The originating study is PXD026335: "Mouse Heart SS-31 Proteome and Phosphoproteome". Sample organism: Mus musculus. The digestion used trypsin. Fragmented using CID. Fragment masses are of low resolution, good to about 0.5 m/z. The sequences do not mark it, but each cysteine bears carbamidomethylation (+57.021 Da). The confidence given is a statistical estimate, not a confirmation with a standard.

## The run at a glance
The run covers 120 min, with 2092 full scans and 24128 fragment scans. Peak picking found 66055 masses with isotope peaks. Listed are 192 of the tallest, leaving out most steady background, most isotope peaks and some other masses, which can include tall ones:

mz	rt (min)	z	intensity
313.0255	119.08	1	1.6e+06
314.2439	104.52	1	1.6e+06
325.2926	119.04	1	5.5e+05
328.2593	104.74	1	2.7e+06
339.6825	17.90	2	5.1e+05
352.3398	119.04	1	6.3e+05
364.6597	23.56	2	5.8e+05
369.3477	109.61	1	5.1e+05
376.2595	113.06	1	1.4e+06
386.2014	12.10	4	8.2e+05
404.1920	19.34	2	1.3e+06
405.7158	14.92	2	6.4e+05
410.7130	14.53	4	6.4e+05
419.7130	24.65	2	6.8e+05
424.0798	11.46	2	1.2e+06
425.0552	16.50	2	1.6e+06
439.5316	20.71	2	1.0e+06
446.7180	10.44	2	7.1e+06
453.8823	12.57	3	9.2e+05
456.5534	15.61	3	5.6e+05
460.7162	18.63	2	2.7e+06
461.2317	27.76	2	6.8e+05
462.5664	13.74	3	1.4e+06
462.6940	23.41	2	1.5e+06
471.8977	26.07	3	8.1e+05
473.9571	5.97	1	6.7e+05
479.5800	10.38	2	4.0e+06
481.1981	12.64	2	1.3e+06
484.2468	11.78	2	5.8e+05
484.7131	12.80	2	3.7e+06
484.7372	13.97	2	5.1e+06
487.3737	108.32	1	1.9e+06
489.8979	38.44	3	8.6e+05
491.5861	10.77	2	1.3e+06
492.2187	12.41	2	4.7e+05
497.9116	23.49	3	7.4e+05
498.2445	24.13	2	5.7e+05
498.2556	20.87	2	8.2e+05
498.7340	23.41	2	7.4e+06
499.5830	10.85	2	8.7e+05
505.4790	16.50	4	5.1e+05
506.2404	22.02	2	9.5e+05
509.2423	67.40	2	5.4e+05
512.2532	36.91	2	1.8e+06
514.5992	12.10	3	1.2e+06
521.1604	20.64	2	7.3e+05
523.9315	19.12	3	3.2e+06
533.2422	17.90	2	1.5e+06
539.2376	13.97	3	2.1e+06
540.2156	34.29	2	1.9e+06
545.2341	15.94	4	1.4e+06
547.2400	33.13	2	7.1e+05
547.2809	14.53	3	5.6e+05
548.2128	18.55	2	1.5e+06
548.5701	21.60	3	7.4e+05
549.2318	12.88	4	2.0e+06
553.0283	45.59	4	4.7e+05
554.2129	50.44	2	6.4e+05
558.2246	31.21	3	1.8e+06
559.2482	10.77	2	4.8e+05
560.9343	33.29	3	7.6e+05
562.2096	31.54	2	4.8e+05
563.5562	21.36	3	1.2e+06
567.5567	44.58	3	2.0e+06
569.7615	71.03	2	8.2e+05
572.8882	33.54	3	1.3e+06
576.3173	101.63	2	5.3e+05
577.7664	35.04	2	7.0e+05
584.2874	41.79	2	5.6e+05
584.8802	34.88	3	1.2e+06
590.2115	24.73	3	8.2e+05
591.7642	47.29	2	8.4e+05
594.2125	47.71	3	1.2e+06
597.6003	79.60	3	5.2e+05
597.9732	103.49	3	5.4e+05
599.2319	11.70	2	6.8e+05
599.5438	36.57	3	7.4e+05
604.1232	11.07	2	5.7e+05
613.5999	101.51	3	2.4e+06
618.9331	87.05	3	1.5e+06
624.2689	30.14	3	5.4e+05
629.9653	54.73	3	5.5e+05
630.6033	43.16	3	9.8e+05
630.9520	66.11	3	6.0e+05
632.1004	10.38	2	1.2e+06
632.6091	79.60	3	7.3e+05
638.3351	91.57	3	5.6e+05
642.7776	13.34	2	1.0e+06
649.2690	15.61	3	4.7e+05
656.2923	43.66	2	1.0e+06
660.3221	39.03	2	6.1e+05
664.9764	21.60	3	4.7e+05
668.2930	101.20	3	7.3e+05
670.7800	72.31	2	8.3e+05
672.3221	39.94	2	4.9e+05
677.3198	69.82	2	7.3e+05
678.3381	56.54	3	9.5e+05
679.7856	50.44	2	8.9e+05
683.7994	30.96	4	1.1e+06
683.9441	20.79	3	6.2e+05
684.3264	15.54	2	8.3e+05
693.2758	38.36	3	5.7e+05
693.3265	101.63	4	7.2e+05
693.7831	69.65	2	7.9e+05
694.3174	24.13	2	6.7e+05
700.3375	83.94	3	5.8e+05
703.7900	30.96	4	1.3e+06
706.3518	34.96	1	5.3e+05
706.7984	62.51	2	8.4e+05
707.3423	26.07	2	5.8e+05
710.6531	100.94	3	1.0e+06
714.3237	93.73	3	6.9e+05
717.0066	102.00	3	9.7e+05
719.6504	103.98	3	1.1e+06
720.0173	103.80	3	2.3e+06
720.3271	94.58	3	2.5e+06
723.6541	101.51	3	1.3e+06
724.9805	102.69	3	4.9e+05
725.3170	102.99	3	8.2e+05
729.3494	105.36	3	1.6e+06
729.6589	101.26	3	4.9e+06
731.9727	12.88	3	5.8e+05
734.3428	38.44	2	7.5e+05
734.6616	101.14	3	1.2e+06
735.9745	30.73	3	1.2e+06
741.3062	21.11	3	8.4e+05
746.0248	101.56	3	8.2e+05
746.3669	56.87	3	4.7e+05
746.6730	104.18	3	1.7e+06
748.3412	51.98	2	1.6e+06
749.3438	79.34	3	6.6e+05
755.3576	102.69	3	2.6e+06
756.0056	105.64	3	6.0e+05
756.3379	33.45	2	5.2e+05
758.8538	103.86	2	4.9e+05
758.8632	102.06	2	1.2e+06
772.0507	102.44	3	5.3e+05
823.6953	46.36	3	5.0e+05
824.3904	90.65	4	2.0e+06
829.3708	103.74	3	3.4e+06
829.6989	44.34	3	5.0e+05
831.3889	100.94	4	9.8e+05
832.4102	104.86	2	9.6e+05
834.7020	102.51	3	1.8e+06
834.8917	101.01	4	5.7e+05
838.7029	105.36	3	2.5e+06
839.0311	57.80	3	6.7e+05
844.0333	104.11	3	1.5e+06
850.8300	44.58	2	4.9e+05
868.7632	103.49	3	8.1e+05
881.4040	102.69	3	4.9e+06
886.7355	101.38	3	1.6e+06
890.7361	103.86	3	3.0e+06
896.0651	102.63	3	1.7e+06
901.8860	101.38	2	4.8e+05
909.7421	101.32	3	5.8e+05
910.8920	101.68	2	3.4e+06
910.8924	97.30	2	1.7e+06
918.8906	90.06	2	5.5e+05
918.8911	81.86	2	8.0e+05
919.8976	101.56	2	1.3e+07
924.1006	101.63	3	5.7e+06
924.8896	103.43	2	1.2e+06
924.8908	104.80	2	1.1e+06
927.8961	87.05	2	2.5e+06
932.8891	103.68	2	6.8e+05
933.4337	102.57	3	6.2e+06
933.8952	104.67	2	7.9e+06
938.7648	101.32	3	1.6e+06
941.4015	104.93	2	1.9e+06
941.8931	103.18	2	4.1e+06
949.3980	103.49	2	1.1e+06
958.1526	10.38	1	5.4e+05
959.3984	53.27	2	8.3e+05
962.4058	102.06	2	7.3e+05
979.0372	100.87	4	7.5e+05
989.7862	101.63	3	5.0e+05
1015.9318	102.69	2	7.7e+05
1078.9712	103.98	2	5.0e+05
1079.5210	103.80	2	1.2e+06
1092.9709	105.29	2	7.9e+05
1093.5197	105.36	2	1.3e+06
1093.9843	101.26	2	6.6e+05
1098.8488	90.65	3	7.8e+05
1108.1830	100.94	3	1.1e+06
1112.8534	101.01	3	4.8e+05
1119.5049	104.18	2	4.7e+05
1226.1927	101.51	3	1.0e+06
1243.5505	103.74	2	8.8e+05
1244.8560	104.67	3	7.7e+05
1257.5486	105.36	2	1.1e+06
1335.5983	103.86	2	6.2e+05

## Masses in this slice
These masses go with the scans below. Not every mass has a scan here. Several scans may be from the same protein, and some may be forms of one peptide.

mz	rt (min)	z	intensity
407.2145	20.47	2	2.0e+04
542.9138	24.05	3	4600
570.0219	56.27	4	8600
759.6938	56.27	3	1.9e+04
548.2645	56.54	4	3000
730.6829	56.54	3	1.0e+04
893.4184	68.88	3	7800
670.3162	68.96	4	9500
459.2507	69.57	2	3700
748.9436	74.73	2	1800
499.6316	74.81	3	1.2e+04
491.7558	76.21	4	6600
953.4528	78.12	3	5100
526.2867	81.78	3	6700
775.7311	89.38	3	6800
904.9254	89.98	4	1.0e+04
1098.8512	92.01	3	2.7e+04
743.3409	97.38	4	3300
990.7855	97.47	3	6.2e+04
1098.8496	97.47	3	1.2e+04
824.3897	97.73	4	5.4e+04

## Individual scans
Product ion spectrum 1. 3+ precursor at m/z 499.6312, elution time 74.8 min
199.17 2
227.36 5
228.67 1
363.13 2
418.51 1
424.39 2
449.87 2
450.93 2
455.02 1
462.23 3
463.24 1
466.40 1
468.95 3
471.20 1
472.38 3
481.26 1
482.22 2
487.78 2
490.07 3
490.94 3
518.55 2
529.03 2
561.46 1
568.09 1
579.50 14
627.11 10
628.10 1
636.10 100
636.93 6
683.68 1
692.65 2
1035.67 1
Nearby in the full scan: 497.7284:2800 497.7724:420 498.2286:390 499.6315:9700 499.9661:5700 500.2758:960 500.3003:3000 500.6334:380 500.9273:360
Best hit: LILTLTHGSVVSTR, 0.99
Matched peaks:
ion	m/z
b2+	227.36
y3+	363.13
y4+	462.23
y4+ 13C	463.24
b9++	468.95
y9++	472.38
y11++	579.50
y12-H2O++	627.11
y12++	636.10
y13++	692.65

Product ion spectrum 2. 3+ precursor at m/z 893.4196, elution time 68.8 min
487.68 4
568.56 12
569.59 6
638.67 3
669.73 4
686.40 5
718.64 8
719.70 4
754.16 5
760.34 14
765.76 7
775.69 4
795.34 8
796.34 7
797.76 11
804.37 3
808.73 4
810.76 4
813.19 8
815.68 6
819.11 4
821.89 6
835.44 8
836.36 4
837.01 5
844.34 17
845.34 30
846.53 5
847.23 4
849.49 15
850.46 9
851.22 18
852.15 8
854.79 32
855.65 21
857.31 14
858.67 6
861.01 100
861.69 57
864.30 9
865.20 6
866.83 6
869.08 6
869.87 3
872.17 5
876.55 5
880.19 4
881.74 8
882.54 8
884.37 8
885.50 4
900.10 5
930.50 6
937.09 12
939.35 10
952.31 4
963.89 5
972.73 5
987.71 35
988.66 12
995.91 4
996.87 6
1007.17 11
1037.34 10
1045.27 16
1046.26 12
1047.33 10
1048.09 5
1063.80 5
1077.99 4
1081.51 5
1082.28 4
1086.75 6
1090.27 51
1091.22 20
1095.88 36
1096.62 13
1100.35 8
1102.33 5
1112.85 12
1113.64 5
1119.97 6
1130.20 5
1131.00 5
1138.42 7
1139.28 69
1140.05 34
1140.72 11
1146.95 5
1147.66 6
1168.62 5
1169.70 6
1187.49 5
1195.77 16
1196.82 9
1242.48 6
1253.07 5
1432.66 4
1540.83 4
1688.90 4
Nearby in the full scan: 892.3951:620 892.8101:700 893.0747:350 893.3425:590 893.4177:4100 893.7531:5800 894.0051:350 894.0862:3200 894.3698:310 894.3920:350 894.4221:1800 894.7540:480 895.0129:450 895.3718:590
Best hit: AGCLSTDTGEHLGLQFQQS[+79.9663]PKPAR, 0.99
Matched peaks:
ion	m/z
y5+	568.56
y5+ 13C	569.59
y21+++	797.76
b16++ or y14++	844.34
b9-H2O+ or y7-H2O+	845.34
precursor-H3PO4+++	861.01
y16++	937.09
y17++	987.71
b19-H3PO4++	1007.17
y18++	1045.27
y20-H3PO4++	1090.27
y19++	1095.88
y9+	1138.42
y20++	1139.28
y21++	1195.77
b12+	1242.48
b15+	1540.83

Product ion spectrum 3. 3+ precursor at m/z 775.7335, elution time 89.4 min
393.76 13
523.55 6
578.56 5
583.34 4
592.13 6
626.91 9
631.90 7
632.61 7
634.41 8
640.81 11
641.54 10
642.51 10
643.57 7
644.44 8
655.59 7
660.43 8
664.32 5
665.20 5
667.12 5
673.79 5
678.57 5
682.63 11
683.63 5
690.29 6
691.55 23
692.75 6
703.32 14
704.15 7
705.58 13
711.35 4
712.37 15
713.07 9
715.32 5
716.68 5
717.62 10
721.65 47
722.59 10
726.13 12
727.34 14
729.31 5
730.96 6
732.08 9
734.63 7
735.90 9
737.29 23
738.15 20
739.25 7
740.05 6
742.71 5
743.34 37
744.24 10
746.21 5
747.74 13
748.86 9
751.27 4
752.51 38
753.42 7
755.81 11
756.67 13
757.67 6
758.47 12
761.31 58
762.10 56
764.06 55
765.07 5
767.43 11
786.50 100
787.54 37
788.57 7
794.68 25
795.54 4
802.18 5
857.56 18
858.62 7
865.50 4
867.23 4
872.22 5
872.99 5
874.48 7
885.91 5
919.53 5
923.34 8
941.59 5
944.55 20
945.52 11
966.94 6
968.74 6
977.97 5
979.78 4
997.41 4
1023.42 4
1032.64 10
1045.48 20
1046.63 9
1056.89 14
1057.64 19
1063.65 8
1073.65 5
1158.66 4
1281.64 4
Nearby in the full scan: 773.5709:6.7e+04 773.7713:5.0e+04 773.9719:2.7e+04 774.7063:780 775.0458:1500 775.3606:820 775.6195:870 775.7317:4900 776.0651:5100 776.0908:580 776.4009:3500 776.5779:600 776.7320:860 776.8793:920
Best hit: S[+79.9663]ISLTRPGSSTLTSAPNSILSR, 0.55; SIS[+79.9663]LTRPGSSTLTSAPNSILSR, 0.40
The doubt is over which residue is modified.
Matched peaks under the best match:
ion	m/z
y7++	393.76
b12-H3PO4++	592.13
b12++	640.81
b13-H3PO4++	642.51
y20+++ or b13-H2O++	682.63
b13++	691.55
y14++	717.62
b15-H3PO4++	721.65
precursor-H3PO4+++	743.34
b15-H2O++	761.31
y7+	786.50
y7+ 13C	787.54
y16++	794.68
y8+	857.56
y8+ 13C	858.62
b8-H2O+	874.48
b18++	919.53
y18++	923.34
y9+	944.55
y9+ 13C	945.52
b20++	1032.64
y10+	1045.48
y10+ 13C	1046.63
y11+	1158.66

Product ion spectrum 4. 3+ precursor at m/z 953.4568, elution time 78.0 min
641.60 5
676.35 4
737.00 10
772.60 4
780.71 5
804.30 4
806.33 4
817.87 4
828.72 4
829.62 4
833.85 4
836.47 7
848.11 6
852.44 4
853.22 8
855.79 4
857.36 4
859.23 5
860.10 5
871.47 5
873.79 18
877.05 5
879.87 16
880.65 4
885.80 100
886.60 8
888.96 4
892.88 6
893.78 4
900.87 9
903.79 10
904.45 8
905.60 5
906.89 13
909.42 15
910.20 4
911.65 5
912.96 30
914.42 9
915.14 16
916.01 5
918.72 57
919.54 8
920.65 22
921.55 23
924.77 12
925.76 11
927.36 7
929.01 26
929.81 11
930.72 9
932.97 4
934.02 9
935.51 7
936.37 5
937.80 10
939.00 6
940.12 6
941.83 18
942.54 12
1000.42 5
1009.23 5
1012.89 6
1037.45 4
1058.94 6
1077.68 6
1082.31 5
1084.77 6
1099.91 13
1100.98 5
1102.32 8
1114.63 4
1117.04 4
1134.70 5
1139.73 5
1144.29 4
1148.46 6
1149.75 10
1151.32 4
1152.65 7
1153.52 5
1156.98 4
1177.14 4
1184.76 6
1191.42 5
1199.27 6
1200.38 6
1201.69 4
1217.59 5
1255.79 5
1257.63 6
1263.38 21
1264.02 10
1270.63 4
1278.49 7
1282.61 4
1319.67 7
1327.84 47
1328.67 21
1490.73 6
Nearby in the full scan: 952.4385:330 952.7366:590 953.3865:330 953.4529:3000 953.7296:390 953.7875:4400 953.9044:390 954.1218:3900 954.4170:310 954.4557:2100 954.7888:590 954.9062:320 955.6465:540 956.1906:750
Best hit: LQSLLTSQENSSTTS[+79.9663]PARNSLTQEVS, 0.70; LQSLLTSQENS[+79.9663]STTSPARNSLTQEVS, 0.10; LQSLLTSQENSSTTSPARNS[+79.9663]LTQEVS, 0.05; LQSLLTSQENSS[+79.9663]TTSPARNSLTQEVS, 0.05
The doubt is over which residue is modified.
Matched peaks under the best match:
ion	m/z
y6+	676.35
y14-H3PO4++ or b14-H2O++	737.00
b8+	871.47
b17-H2O++	904.45
b17++	912.96
b18-H3PO4++	942.54
b9+	1000.42
b21-H3PO4++	1099.91
y20++	1102.32
b10+	1114.63
b23++	1263.38
b24++	1327.84
b14+	1490.73

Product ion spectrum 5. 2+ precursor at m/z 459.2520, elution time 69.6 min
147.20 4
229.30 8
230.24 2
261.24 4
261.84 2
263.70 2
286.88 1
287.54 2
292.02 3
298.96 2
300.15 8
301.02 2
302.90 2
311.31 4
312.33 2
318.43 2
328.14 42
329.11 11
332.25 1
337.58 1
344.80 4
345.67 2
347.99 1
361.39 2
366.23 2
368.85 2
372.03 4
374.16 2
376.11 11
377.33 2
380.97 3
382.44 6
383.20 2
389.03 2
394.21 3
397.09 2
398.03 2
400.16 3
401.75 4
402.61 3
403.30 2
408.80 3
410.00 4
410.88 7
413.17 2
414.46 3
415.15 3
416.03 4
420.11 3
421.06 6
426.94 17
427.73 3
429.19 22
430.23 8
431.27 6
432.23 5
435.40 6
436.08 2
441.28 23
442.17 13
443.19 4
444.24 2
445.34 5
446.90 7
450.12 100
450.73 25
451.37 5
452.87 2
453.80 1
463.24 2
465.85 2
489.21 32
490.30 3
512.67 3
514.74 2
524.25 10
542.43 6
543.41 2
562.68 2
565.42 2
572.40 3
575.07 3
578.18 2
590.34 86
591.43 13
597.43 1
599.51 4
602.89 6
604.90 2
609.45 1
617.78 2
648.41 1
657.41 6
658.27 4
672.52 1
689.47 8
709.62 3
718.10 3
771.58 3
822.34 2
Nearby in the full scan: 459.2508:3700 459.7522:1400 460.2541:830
Best hit: [+27.9949]-SLVTLDGGK, 0.90
Matched peaks:
ion	m/z
y1+	147.20
y3+	261.24
a3+	300.15
b3+	328.14
y4+	376.11
b4+	429.19
b4+ 13C	430.23
precursor-H2O++	450.12
y5+	489.21
y5+ 13C	490.30
b5-H2O+	524.25
b5+	542.43
b5+ 13C	543.41
y6-H2O+	572.40
y6+	590.34
y6+ 13C	591.43
b6+	657.41
y7+	689.47

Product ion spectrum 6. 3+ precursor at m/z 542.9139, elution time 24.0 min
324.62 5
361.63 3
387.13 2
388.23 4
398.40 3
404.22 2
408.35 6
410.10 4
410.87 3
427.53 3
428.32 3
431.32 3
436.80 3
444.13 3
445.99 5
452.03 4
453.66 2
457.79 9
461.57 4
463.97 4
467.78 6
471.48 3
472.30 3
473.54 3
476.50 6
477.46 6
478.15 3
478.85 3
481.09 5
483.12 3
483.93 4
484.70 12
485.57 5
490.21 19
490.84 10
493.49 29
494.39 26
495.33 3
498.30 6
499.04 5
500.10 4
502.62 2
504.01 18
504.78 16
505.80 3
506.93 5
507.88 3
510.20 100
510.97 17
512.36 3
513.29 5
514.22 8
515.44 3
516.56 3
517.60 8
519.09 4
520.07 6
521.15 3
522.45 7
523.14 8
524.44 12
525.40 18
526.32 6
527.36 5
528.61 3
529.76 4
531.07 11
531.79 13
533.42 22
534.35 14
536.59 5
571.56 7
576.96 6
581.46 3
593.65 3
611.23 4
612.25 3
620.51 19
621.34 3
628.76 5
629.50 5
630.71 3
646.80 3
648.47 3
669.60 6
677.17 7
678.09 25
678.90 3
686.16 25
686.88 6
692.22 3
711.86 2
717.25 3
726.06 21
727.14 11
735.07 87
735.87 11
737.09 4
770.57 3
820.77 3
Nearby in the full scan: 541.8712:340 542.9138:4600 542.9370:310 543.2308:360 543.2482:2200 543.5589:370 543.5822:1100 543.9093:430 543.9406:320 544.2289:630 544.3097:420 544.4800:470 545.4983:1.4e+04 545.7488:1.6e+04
Best hit: SANDSTVHS[+79.9663]PFTKR, 0.98
Matched peaks:
ion	m/z
b4+	388.23
y3+	404.22
b9++ or b10-H3PO4++	490.21
precursor-H3PO4+++	510.20
y13+++	514.22
y4-H2O+	533.42
y10++	620.51
y5+	648.47
y11++ or b13-H3PO4++	678.09
y12++	735.07

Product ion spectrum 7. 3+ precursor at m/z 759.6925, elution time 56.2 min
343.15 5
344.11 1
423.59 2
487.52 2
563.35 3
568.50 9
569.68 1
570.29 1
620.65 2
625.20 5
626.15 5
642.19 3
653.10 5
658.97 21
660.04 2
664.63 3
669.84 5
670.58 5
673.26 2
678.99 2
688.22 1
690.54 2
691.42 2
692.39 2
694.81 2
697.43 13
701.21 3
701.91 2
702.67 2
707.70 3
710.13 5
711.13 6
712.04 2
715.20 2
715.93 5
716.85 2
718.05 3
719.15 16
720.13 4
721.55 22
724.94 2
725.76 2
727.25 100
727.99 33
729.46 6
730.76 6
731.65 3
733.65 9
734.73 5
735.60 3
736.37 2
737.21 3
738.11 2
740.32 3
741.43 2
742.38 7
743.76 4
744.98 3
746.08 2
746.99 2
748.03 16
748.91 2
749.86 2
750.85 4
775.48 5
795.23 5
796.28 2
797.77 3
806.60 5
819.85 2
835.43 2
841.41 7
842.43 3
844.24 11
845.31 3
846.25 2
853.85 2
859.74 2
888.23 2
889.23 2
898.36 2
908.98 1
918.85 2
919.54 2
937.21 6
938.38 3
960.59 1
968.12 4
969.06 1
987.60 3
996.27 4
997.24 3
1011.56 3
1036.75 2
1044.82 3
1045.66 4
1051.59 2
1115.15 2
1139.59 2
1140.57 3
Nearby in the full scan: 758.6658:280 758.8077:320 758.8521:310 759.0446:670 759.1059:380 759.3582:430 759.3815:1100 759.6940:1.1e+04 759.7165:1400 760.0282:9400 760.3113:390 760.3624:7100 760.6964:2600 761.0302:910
Against scan 2, the neutral mass is about 401.18 Da lighter. Recurring here: scan 2's y5+. Shifted by that mass, divided by the ion's charge: that scan's b12+ to 841.41 (b8+ here), b15+ to 1139.59 (b11+ here), y18++ to 844.24 (y14++ here).
Best hit: STDTGEHLGLQFQQS[+79.9663]PKPAR, 0.99
Matched peaks:
ion	m/z
y3+	343.15
y5+	568.50
y5+ 13C	569.68
y17+++	658.97
y18+++	697.43
y12++	719.15
precursor-H3PO4+++	727.25
b7+	727.99
b15-H3PO4++	806.60
b8+	841.41
b8+ 13C	842.43
y14++	844.24
b10+	1011.56
b11+	1139.59

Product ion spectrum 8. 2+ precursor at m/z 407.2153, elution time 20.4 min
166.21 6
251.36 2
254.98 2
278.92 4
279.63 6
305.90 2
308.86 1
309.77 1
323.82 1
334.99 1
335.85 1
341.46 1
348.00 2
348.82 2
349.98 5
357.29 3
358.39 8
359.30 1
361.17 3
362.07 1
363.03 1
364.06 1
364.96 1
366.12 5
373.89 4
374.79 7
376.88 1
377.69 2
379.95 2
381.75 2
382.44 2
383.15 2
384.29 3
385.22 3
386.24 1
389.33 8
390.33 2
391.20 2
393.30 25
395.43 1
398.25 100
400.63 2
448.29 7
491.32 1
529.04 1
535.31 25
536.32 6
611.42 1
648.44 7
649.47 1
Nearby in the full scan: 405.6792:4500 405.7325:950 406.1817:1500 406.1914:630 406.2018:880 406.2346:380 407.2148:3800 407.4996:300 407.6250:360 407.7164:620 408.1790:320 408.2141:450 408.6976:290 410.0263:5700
Best hit: [+27.9949]-HLSSVSR, 0.90
Matched peaks:
ion	m/z
b1+	166.21
y3+	361.17
b3+	366.12
precursor-H2O++	398.25
y4+	448.29
y5+	535.31
y5+ 13C	536.32
y6+	648.44
y6+ 13C	649.47

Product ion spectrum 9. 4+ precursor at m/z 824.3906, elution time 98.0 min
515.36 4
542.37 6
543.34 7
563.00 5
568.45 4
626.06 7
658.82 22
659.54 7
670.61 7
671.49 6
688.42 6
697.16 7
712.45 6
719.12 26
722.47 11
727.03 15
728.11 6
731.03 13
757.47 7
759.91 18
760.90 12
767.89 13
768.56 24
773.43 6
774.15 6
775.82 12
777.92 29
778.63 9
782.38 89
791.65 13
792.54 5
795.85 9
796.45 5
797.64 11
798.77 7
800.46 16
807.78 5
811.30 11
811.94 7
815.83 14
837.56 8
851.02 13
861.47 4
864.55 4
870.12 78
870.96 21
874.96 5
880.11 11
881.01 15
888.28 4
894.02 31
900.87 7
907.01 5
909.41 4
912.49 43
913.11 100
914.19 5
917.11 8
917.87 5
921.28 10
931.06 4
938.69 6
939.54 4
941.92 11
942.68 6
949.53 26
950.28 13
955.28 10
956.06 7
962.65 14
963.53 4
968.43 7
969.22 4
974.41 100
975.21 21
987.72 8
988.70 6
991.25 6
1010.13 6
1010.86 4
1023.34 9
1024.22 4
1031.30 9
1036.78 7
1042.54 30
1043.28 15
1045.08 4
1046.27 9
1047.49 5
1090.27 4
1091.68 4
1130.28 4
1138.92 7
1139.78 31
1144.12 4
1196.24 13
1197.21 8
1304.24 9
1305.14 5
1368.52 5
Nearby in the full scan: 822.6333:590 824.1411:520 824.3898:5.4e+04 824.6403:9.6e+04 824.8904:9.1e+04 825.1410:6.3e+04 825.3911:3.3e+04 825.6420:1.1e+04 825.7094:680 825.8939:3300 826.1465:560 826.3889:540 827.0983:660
Compared with scan 2, the neutral mass is about 616.30 Da heavier. The peaks in common include scan 2's y5+, y17++, y18++ and y21+++.
Best hit: GIGFGQGAGCLSTDTGEHLGLQFQQS[+79.9663]PKPAR, 0.65; GIGFGQGAGCLSTDT[+79.9663]GEHLGLQFQQSPKPAR, 0.20; GIGFGQGAGCLS[+79.9663]TDTGEHLGLQFQQSPKPAR, 0.05
The doubt is over which residue is modified.
Matched peaks under the best match:
ion	m/z
y5+	568.45
y17+++	658.82
b8+	688.42
y12++	719.12
y20+++	759.91
b17-H2O++	795.85
y21+++	797.64
y22+++	851.02
y23+++	870.12
y25+++	912.49
y17-H3PO4++	938.69
y26+++	955.28
y27+++	974.41
y17++	987.72
y28+++	1023.34
y18++	1045.08
y23++	1304.24

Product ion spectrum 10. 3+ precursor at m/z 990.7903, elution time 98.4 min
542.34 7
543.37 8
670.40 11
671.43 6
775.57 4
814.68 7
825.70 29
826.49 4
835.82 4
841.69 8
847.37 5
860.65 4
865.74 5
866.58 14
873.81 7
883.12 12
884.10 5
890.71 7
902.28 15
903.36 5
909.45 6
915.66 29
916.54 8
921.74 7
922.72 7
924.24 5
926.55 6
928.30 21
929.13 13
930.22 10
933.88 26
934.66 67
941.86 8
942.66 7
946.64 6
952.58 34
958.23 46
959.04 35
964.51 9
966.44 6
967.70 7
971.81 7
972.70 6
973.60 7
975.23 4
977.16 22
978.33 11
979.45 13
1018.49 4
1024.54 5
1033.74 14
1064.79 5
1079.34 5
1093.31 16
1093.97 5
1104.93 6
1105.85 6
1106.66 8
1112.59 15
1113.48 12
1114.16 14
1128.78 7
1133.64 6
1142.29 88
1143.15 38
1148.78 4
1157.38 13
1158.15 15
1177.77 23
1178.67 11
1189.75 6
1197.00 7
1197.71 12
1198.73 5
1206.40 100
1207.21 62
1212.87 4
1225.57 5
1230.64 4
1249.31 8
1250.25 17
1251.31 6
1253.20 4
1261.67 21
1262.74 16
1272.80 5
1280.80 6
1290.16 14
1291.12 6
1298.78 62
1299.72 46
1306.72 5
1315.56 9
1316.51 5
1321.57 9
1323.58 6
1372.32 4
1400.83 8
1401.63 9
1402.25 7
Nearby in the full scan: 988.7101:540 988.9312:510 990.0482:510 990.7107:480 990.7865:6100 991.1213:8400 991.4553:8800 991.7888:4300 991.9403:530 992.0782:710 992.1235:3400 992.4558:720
Best hit: GIGFGQGAGCLSTDTGEHLGLQFQQS[+79.9663]PK, 0.99
Matched peaks:
ion	m/z
b8-H2O+	670.40
b8-H2O+ 13C	671.43
y14++	825.70
y15++	883.12
y16++	933.88
precursor-H3PO4+++	958.23
y17++	977.16
b11+	1018.49
y18++	1033.74
y20-H3PO4++	1093.31
y9+	1112.59
y20++	1142.29
y21++	1177.77
y22++ or b13+	1206.40
y10+	1225.57
y24++	1298.78
b14+	1321.57
y26++	1400.83

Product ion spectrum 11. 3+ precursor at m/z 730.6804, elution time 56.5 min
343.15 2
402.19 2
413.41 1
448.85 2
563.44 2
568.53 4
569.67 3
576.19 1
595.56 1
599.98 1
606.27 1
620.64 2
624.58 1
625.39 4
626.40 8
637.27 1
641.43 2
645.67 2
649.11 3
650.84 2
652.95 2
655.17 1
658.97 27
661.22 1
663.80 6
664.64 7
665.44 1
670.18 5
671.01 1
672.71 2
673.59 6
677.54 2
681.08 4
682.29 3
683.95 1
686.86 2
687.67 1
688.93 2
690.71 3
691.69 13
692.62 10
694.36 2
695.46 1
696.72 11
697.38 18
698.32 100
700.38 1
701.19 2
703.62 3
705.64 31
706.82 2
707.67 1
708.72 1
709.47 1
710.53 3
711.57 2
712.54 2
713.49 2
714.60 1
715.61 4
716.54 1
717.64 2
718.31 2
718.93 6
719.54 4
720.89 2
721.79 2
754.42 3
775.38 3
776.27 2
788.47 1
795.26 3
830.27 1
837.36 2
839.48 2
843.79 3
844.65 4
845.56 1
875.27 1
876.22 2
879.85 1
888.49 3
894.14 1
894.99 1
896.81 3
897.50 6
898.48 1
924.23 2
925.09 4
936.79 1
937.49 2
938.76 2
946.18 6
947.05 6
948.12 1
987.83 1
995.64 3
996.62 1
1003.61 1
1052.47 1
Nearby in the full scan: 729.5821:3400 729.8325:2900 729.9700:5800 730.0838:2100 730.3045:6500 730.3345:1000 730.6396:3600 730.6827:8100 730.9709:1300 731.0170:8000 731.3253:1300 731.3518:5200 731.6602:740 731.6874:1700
Relative to scan 7, this peptide measures about 87.04 Da lighter. Recurring here: that scan's y3+, y12++, y17+++ and y18+++. Shifted by that mass: scan 7's b8+ to 754.42 (b7+ here).
Best hit: TDTGEHLGLQFQQS[+79.9663]PKPAR, 0.99
Matched peaks:
ion	m/z
y3+	343.15
y17+++	658.97
y18+++	697.38
precursor-H3PO4+++	698.32
y12++	718.93
b7+	754.42
y13++	775.38

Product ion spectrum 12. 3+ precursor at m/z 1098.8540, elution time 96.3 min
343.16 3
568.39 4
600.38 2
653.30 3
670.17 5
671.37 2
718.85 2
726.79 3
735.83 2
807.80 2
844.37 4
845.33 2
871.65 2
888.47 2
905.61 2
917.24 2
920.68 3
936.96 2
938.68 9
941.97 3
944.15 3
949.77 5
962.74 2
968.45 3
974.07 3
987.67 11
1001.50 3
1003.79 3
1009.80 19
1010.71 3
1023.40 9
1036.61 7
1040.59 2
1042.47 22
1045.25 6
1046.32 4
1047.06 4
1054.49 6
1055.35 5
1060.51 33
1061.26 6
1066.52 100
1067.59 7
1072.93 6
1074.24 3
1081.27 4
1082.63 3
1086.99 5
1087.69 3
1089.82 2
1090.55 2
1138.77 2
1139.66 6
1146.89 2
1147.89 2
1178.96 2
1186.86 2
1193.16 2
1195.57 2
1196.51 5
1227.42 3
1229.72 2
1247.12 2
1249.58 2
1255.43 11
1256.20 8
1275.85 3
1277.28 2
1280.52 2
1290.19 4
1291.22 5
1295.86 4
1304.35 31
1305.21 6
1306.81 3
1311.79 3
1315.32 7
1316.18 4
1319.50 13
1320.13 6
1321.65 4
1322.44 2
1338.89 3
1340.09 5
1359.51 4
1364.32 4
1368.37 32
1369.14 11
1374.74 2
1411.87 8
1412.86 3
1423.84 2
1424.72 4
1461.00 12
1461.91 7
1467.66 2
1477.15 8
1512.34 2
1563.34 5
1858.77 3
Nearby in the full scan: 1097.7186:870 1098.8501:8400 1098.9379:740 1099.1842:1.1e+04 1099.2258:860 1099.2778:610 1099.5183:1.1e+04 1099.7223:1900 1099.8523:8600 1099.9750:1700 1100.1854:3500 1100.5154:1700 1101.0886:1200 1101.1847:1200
Against scan 10, this peptide measures about 324.19 Da heavier. Shared peaks include that scan's b14+. Shifted by that mass, divided by the ion's charge: scan 10's y14++ to 987.67 (y17++ here), y18++ to 1195.57 (y21++ here), y20++ to 1304.35 (y23++ here), y24++ to 1461.00 (y27++ here).
Best hit: GIGFGQGAGCLSTDTGEHLGLQFQQS[+79.9663]PKPAR, 0.99
Matched peaks:
ion	m/z
y3+	343.16
y5+	568.39
y16++	936.96
y17-H3PO4++	938.68
y17++	987.67
b11-NH3+	1001.50
y29-H3PO4+++	1009.80
y28+++	1023.40
y9-H3PO4+	1040.59
y29+++	1042.47
precursor-H3PO4+++	1066.52
y21++	1195.57
y23-H3PO4++	1255.43
y23++	1304.35
b26-H3PO4++	1315.32
y25-H3PO4++	1319.50
b14+	1321.65
y25++	1368.37
y27-H3PO4++	1411.87
y27++	1461.00
b19+	1858.77

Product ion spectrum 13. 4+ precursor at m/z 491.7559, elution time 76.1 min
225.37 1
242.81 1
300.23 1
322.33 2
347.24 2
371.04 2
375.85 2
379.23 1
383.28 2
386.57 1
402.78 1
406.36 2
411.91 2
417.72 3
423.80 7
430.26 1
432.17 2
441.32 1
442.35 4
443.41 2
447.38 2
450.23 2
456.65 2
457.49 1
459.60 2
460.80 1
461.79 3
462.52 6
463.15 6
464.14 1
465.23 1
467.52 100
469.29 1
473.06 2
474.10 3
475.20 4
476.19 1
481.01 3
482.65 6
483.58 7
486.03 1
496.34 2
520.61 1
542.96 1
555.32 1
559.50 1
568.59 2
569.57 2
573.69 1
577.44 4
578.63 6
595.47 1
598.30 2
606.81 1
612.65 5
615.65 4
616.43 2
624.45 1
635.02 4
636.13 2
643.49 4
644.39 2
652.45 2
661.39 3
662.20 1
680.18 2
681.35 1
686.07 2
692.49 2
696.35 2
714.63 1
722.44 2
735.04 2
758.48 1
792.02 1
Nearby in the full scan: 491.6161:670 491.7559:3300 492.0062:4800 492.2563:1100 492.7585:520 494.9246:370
Best hit: GRS[+79.9663]SLDLDKTPAFLHVK, 0.55; GRSS[+79.9663]LDLDKTPAFLHVK, 0.45
The doubt is over which residue is modified.
Matched peaks under the best match:
ion	m/z
y3+	383.28
b4-H2O+	450.23
precursor-H3PO4++++	467.52
b6-H3PO4+	598.30
b12-H3PO4++	612.65
y11++	635.02
y5+	643.49
y5+ 13C	644.39
b12++	661.39
b13-H3PO4++	686.07

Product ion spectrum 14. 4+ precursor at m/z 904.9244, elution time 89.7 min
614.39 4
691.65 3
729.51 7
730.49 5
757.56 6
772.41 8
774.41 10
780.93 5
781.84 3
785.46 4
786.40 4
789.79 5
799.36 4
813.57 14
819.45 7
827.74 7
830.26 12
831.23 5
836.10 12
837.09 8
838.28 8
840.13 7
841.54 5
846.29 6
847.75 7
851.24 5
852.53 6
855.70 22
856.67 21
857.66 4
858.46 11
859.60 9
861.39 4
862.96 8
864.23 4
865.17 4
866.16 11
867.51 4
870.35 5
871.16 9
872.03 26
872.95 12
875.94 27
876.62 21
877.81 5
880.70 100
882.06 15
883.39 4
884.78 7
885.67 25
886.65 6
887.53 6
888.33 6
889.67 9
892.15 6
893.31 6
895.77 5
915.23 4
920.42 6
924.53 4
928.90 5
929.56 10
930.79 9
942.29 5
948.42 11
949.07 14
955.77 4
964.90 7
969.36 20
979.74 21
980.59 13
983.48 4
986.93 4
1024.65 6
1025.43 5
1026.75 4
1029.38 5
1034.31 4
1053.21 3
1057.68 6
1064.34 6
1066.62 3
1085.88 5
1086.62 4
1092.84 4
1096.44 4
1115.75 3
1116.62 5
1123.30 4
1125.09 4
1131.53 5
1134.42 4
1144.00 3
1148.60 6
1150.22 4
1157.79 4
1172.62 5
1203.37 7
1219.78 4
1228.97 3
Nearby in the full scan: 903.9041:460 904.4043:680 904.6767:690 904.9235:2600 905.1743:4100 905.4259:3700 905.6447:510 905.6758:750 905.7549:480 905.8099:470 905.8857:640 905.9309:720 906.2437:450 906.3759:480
Best hit: VAEFNNVTPLSEEEVTSVKDM[+15.9949]S[+79.9663]PSAETEAPLAK via the M+1 peak, 0.50; VAEFNNVTPLSEEEVTSVKDM[+15.9949]SPS[+79.9663]AETEAPLAK via the M+1 peak, 0.10
The doubt is over which residue is modified.
Matched peaks under the best match:
ion	m/z
b7+	774.41
y15++	836.10
y8+	858.46
y16++	885.67
y9+	929.56
y26+++	948.42
y18++	979.74
b11+	1172.62

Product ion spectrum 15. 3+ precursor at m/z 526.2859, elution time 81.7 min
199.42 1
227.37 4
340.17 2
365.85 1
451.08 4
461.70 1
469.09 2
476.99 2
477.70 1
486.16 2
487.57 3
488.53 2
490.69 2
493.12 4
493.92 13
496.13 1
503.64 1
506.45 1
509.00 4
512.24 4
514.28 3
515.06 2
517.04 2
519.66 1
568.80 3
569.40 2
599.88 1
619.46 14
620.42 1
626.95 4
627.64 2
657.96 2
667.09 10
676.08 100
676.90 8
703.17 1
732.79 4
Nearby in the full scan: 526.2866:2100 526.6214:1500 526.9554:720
Best hit: LILTLTHGSVVS[+79.9663]TR, 0.50; LILTLTHGS[+79.9663]VVSTR, 0.25; LILTLTHGSVVST[+79.9663]R, 0.20
The doubt is over which residue is modified.
Matched peaks under the best match:
ion	m/z
b2+	227.37
b3+	340.17
y12+++	451.08
b9++	469.09
precursor-H3PO4+++	493.92
y9++	512.24
y10++	568.80
y11++	619.46
y12-H3PO4++	626.95
y12-H2O++	667.09
y12++	676.08

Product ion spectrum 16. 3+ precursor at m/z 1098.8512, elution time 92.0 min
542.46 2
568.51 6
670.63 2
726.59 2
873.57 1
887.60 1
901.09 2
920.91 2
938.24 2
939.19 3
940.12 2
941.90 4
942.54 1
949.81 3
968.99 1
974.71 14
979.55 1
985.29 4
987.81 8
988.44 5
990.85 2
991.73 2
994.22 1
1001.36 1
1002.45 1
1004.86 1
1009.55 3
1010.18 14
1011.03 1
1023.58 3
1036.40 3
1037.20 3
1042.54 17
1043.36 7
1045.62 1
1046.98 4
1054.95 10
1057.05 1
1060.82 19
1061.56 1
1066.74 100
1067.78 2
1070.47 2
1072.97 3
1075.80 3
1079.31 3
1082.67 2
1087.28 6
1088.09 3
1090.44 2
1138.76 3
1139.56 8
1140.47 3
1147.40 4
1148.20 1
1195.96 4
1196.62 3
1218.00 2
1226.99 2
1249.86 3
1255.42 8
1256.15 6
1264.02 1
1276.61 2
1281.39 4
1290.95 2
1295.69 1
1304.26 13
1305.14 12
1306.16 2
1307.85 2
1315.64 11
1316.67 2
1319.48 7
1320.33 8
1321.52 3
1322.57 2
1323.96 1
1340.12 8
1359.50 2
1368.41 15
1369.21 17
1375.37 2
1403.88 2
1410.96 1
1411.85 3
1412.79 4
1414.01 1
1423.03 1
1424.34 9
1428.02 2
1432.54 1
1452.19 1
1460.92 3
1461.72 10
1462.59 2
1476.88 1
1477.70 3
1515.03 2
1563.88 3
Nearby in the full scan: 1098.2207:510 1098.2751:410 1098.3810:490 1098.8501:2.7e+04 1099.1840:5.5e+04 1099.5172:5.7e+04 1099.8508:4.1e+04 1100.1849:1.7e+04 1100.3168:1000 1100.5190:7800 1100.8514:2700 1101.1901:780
The same precursor as scan 12, but 4 min earlier. Recurring here: that scan's y5+, y17++, y23++, y25++, y27++ and y29+++.
Best hit: GIGFGQGAGCLSTDTGEHLGLQFQQS[+79.9663]PKPAR, 0.95
Matched peaks:
ion	m/z
y5+	568.51
y17++	987.81
y29+++	1042.54
y23++	1304.26
y25++	1368.41
y27-H3PO4++	1411.85
b27++	1412.79
b28-H3PO4++	1428.02
y27++	1460.92
b16-H2O+	1461.72
b16-H2O+ 13C	1462.59

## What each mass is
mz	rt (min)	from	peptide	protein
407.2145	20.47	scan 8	[+27.9949]-HLSSVSR	Uqcrc1
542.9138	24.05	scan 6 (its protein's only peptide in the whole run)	SANDSTVHS[+79.9663]PFTKR	Ubap2l (rests on one peptide)
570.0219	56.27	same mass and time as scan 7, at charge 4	STDTGEHLGLQFQQS[+79.9663]PKPAR	Csrp3
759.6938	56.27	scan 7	STDTGEHLGLQFQQS[+79.9663]PKPAR	Csrp3
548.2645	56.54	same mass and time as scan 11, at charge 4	TDTGEHLGLQFQQS[+79.9663]PKPAR	Csrp3
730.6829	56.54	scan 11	TDTGEHLGLQFQQS[+79.9663]PKPAR	Csrp3
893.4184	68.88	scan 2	AGCLSTDTGEHLGLQFQQS[+79.9663]PKPAR	Csrp3
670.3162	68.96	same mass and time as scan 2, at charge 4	AGCLSTDTGEHLGLQFQQS[+79.9663]PKPAR	Csrp3
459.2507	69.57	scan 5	[+27.9949]-SLVTLDGGK	Fabp3
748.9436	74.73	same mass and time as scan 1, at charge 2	LILTLTHGSVVSTR	Fabp3
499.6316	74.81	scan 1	LILTLTHGSVVSTR	Fabp3
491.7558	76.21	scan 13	GRS[+79.9663]SLDLDKTPAFLHVK (site uncertain)	Nebl
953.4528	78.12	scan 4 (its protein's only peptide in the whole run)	LQSLLTSQENSSTTS[+79.9663]PARNSLTQEVS (site uncertain)	Cr1l (rests on one peptide)
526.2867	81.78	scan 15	LILTLTHGSVVS[+79.9663]TR (site uncertain)	Fabp3
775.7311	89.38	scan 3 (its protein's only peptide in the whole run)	S[+79.9663]ISLTRPGSSTLTSAPNSILSR (site uncertain)	Plekha2 (rests on one peptide)
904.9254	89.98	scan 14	VAEFNNVTPLSEEEVTSVKDM[+15.9949]S[+79.9663]PSAETEAPLAK via the M+1 peak (uncertain)	Map4, if the peptide is right
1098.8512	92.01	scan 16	GIGFGQGAGCLSTDTGEHLGLQFQQS[+79.9663]PKPAR	Csrp3
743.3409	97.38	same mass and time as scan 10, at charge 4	GIGFGQGAGCLSTDTGEHLGLQFQQS[+79.9663]PK	Csrp3
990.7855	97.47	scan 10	GIGFGQGAGCLSTDTGEHLGLQFQQS[+79.9663]PK	Csrp3
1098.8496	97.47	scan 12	GIGFGQGAGCLSTDTGEHLGLQFQQS[+79.9663]PKPAR	Csrp3
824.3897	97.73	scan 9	GIGFGQGAGCLSTDTGEHLGLQFQQS[+79.9663]PKPAR (site uncertain)	Csrp3

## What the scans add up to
- Scans 1, 5 and 15: 2 peptides of Fatty acid-binding protein, heart (Fabp3, P11404). These scans cover residues 83-91 and 114-127 of its 133 residues.
- Scans 2, 7, 9, 10, 11, 12 and 16: 5 peptides of Cysteine and glycine-rich protein 3 (Csrp3, P50462). These scans cover residues 70-100 of its 194 residues.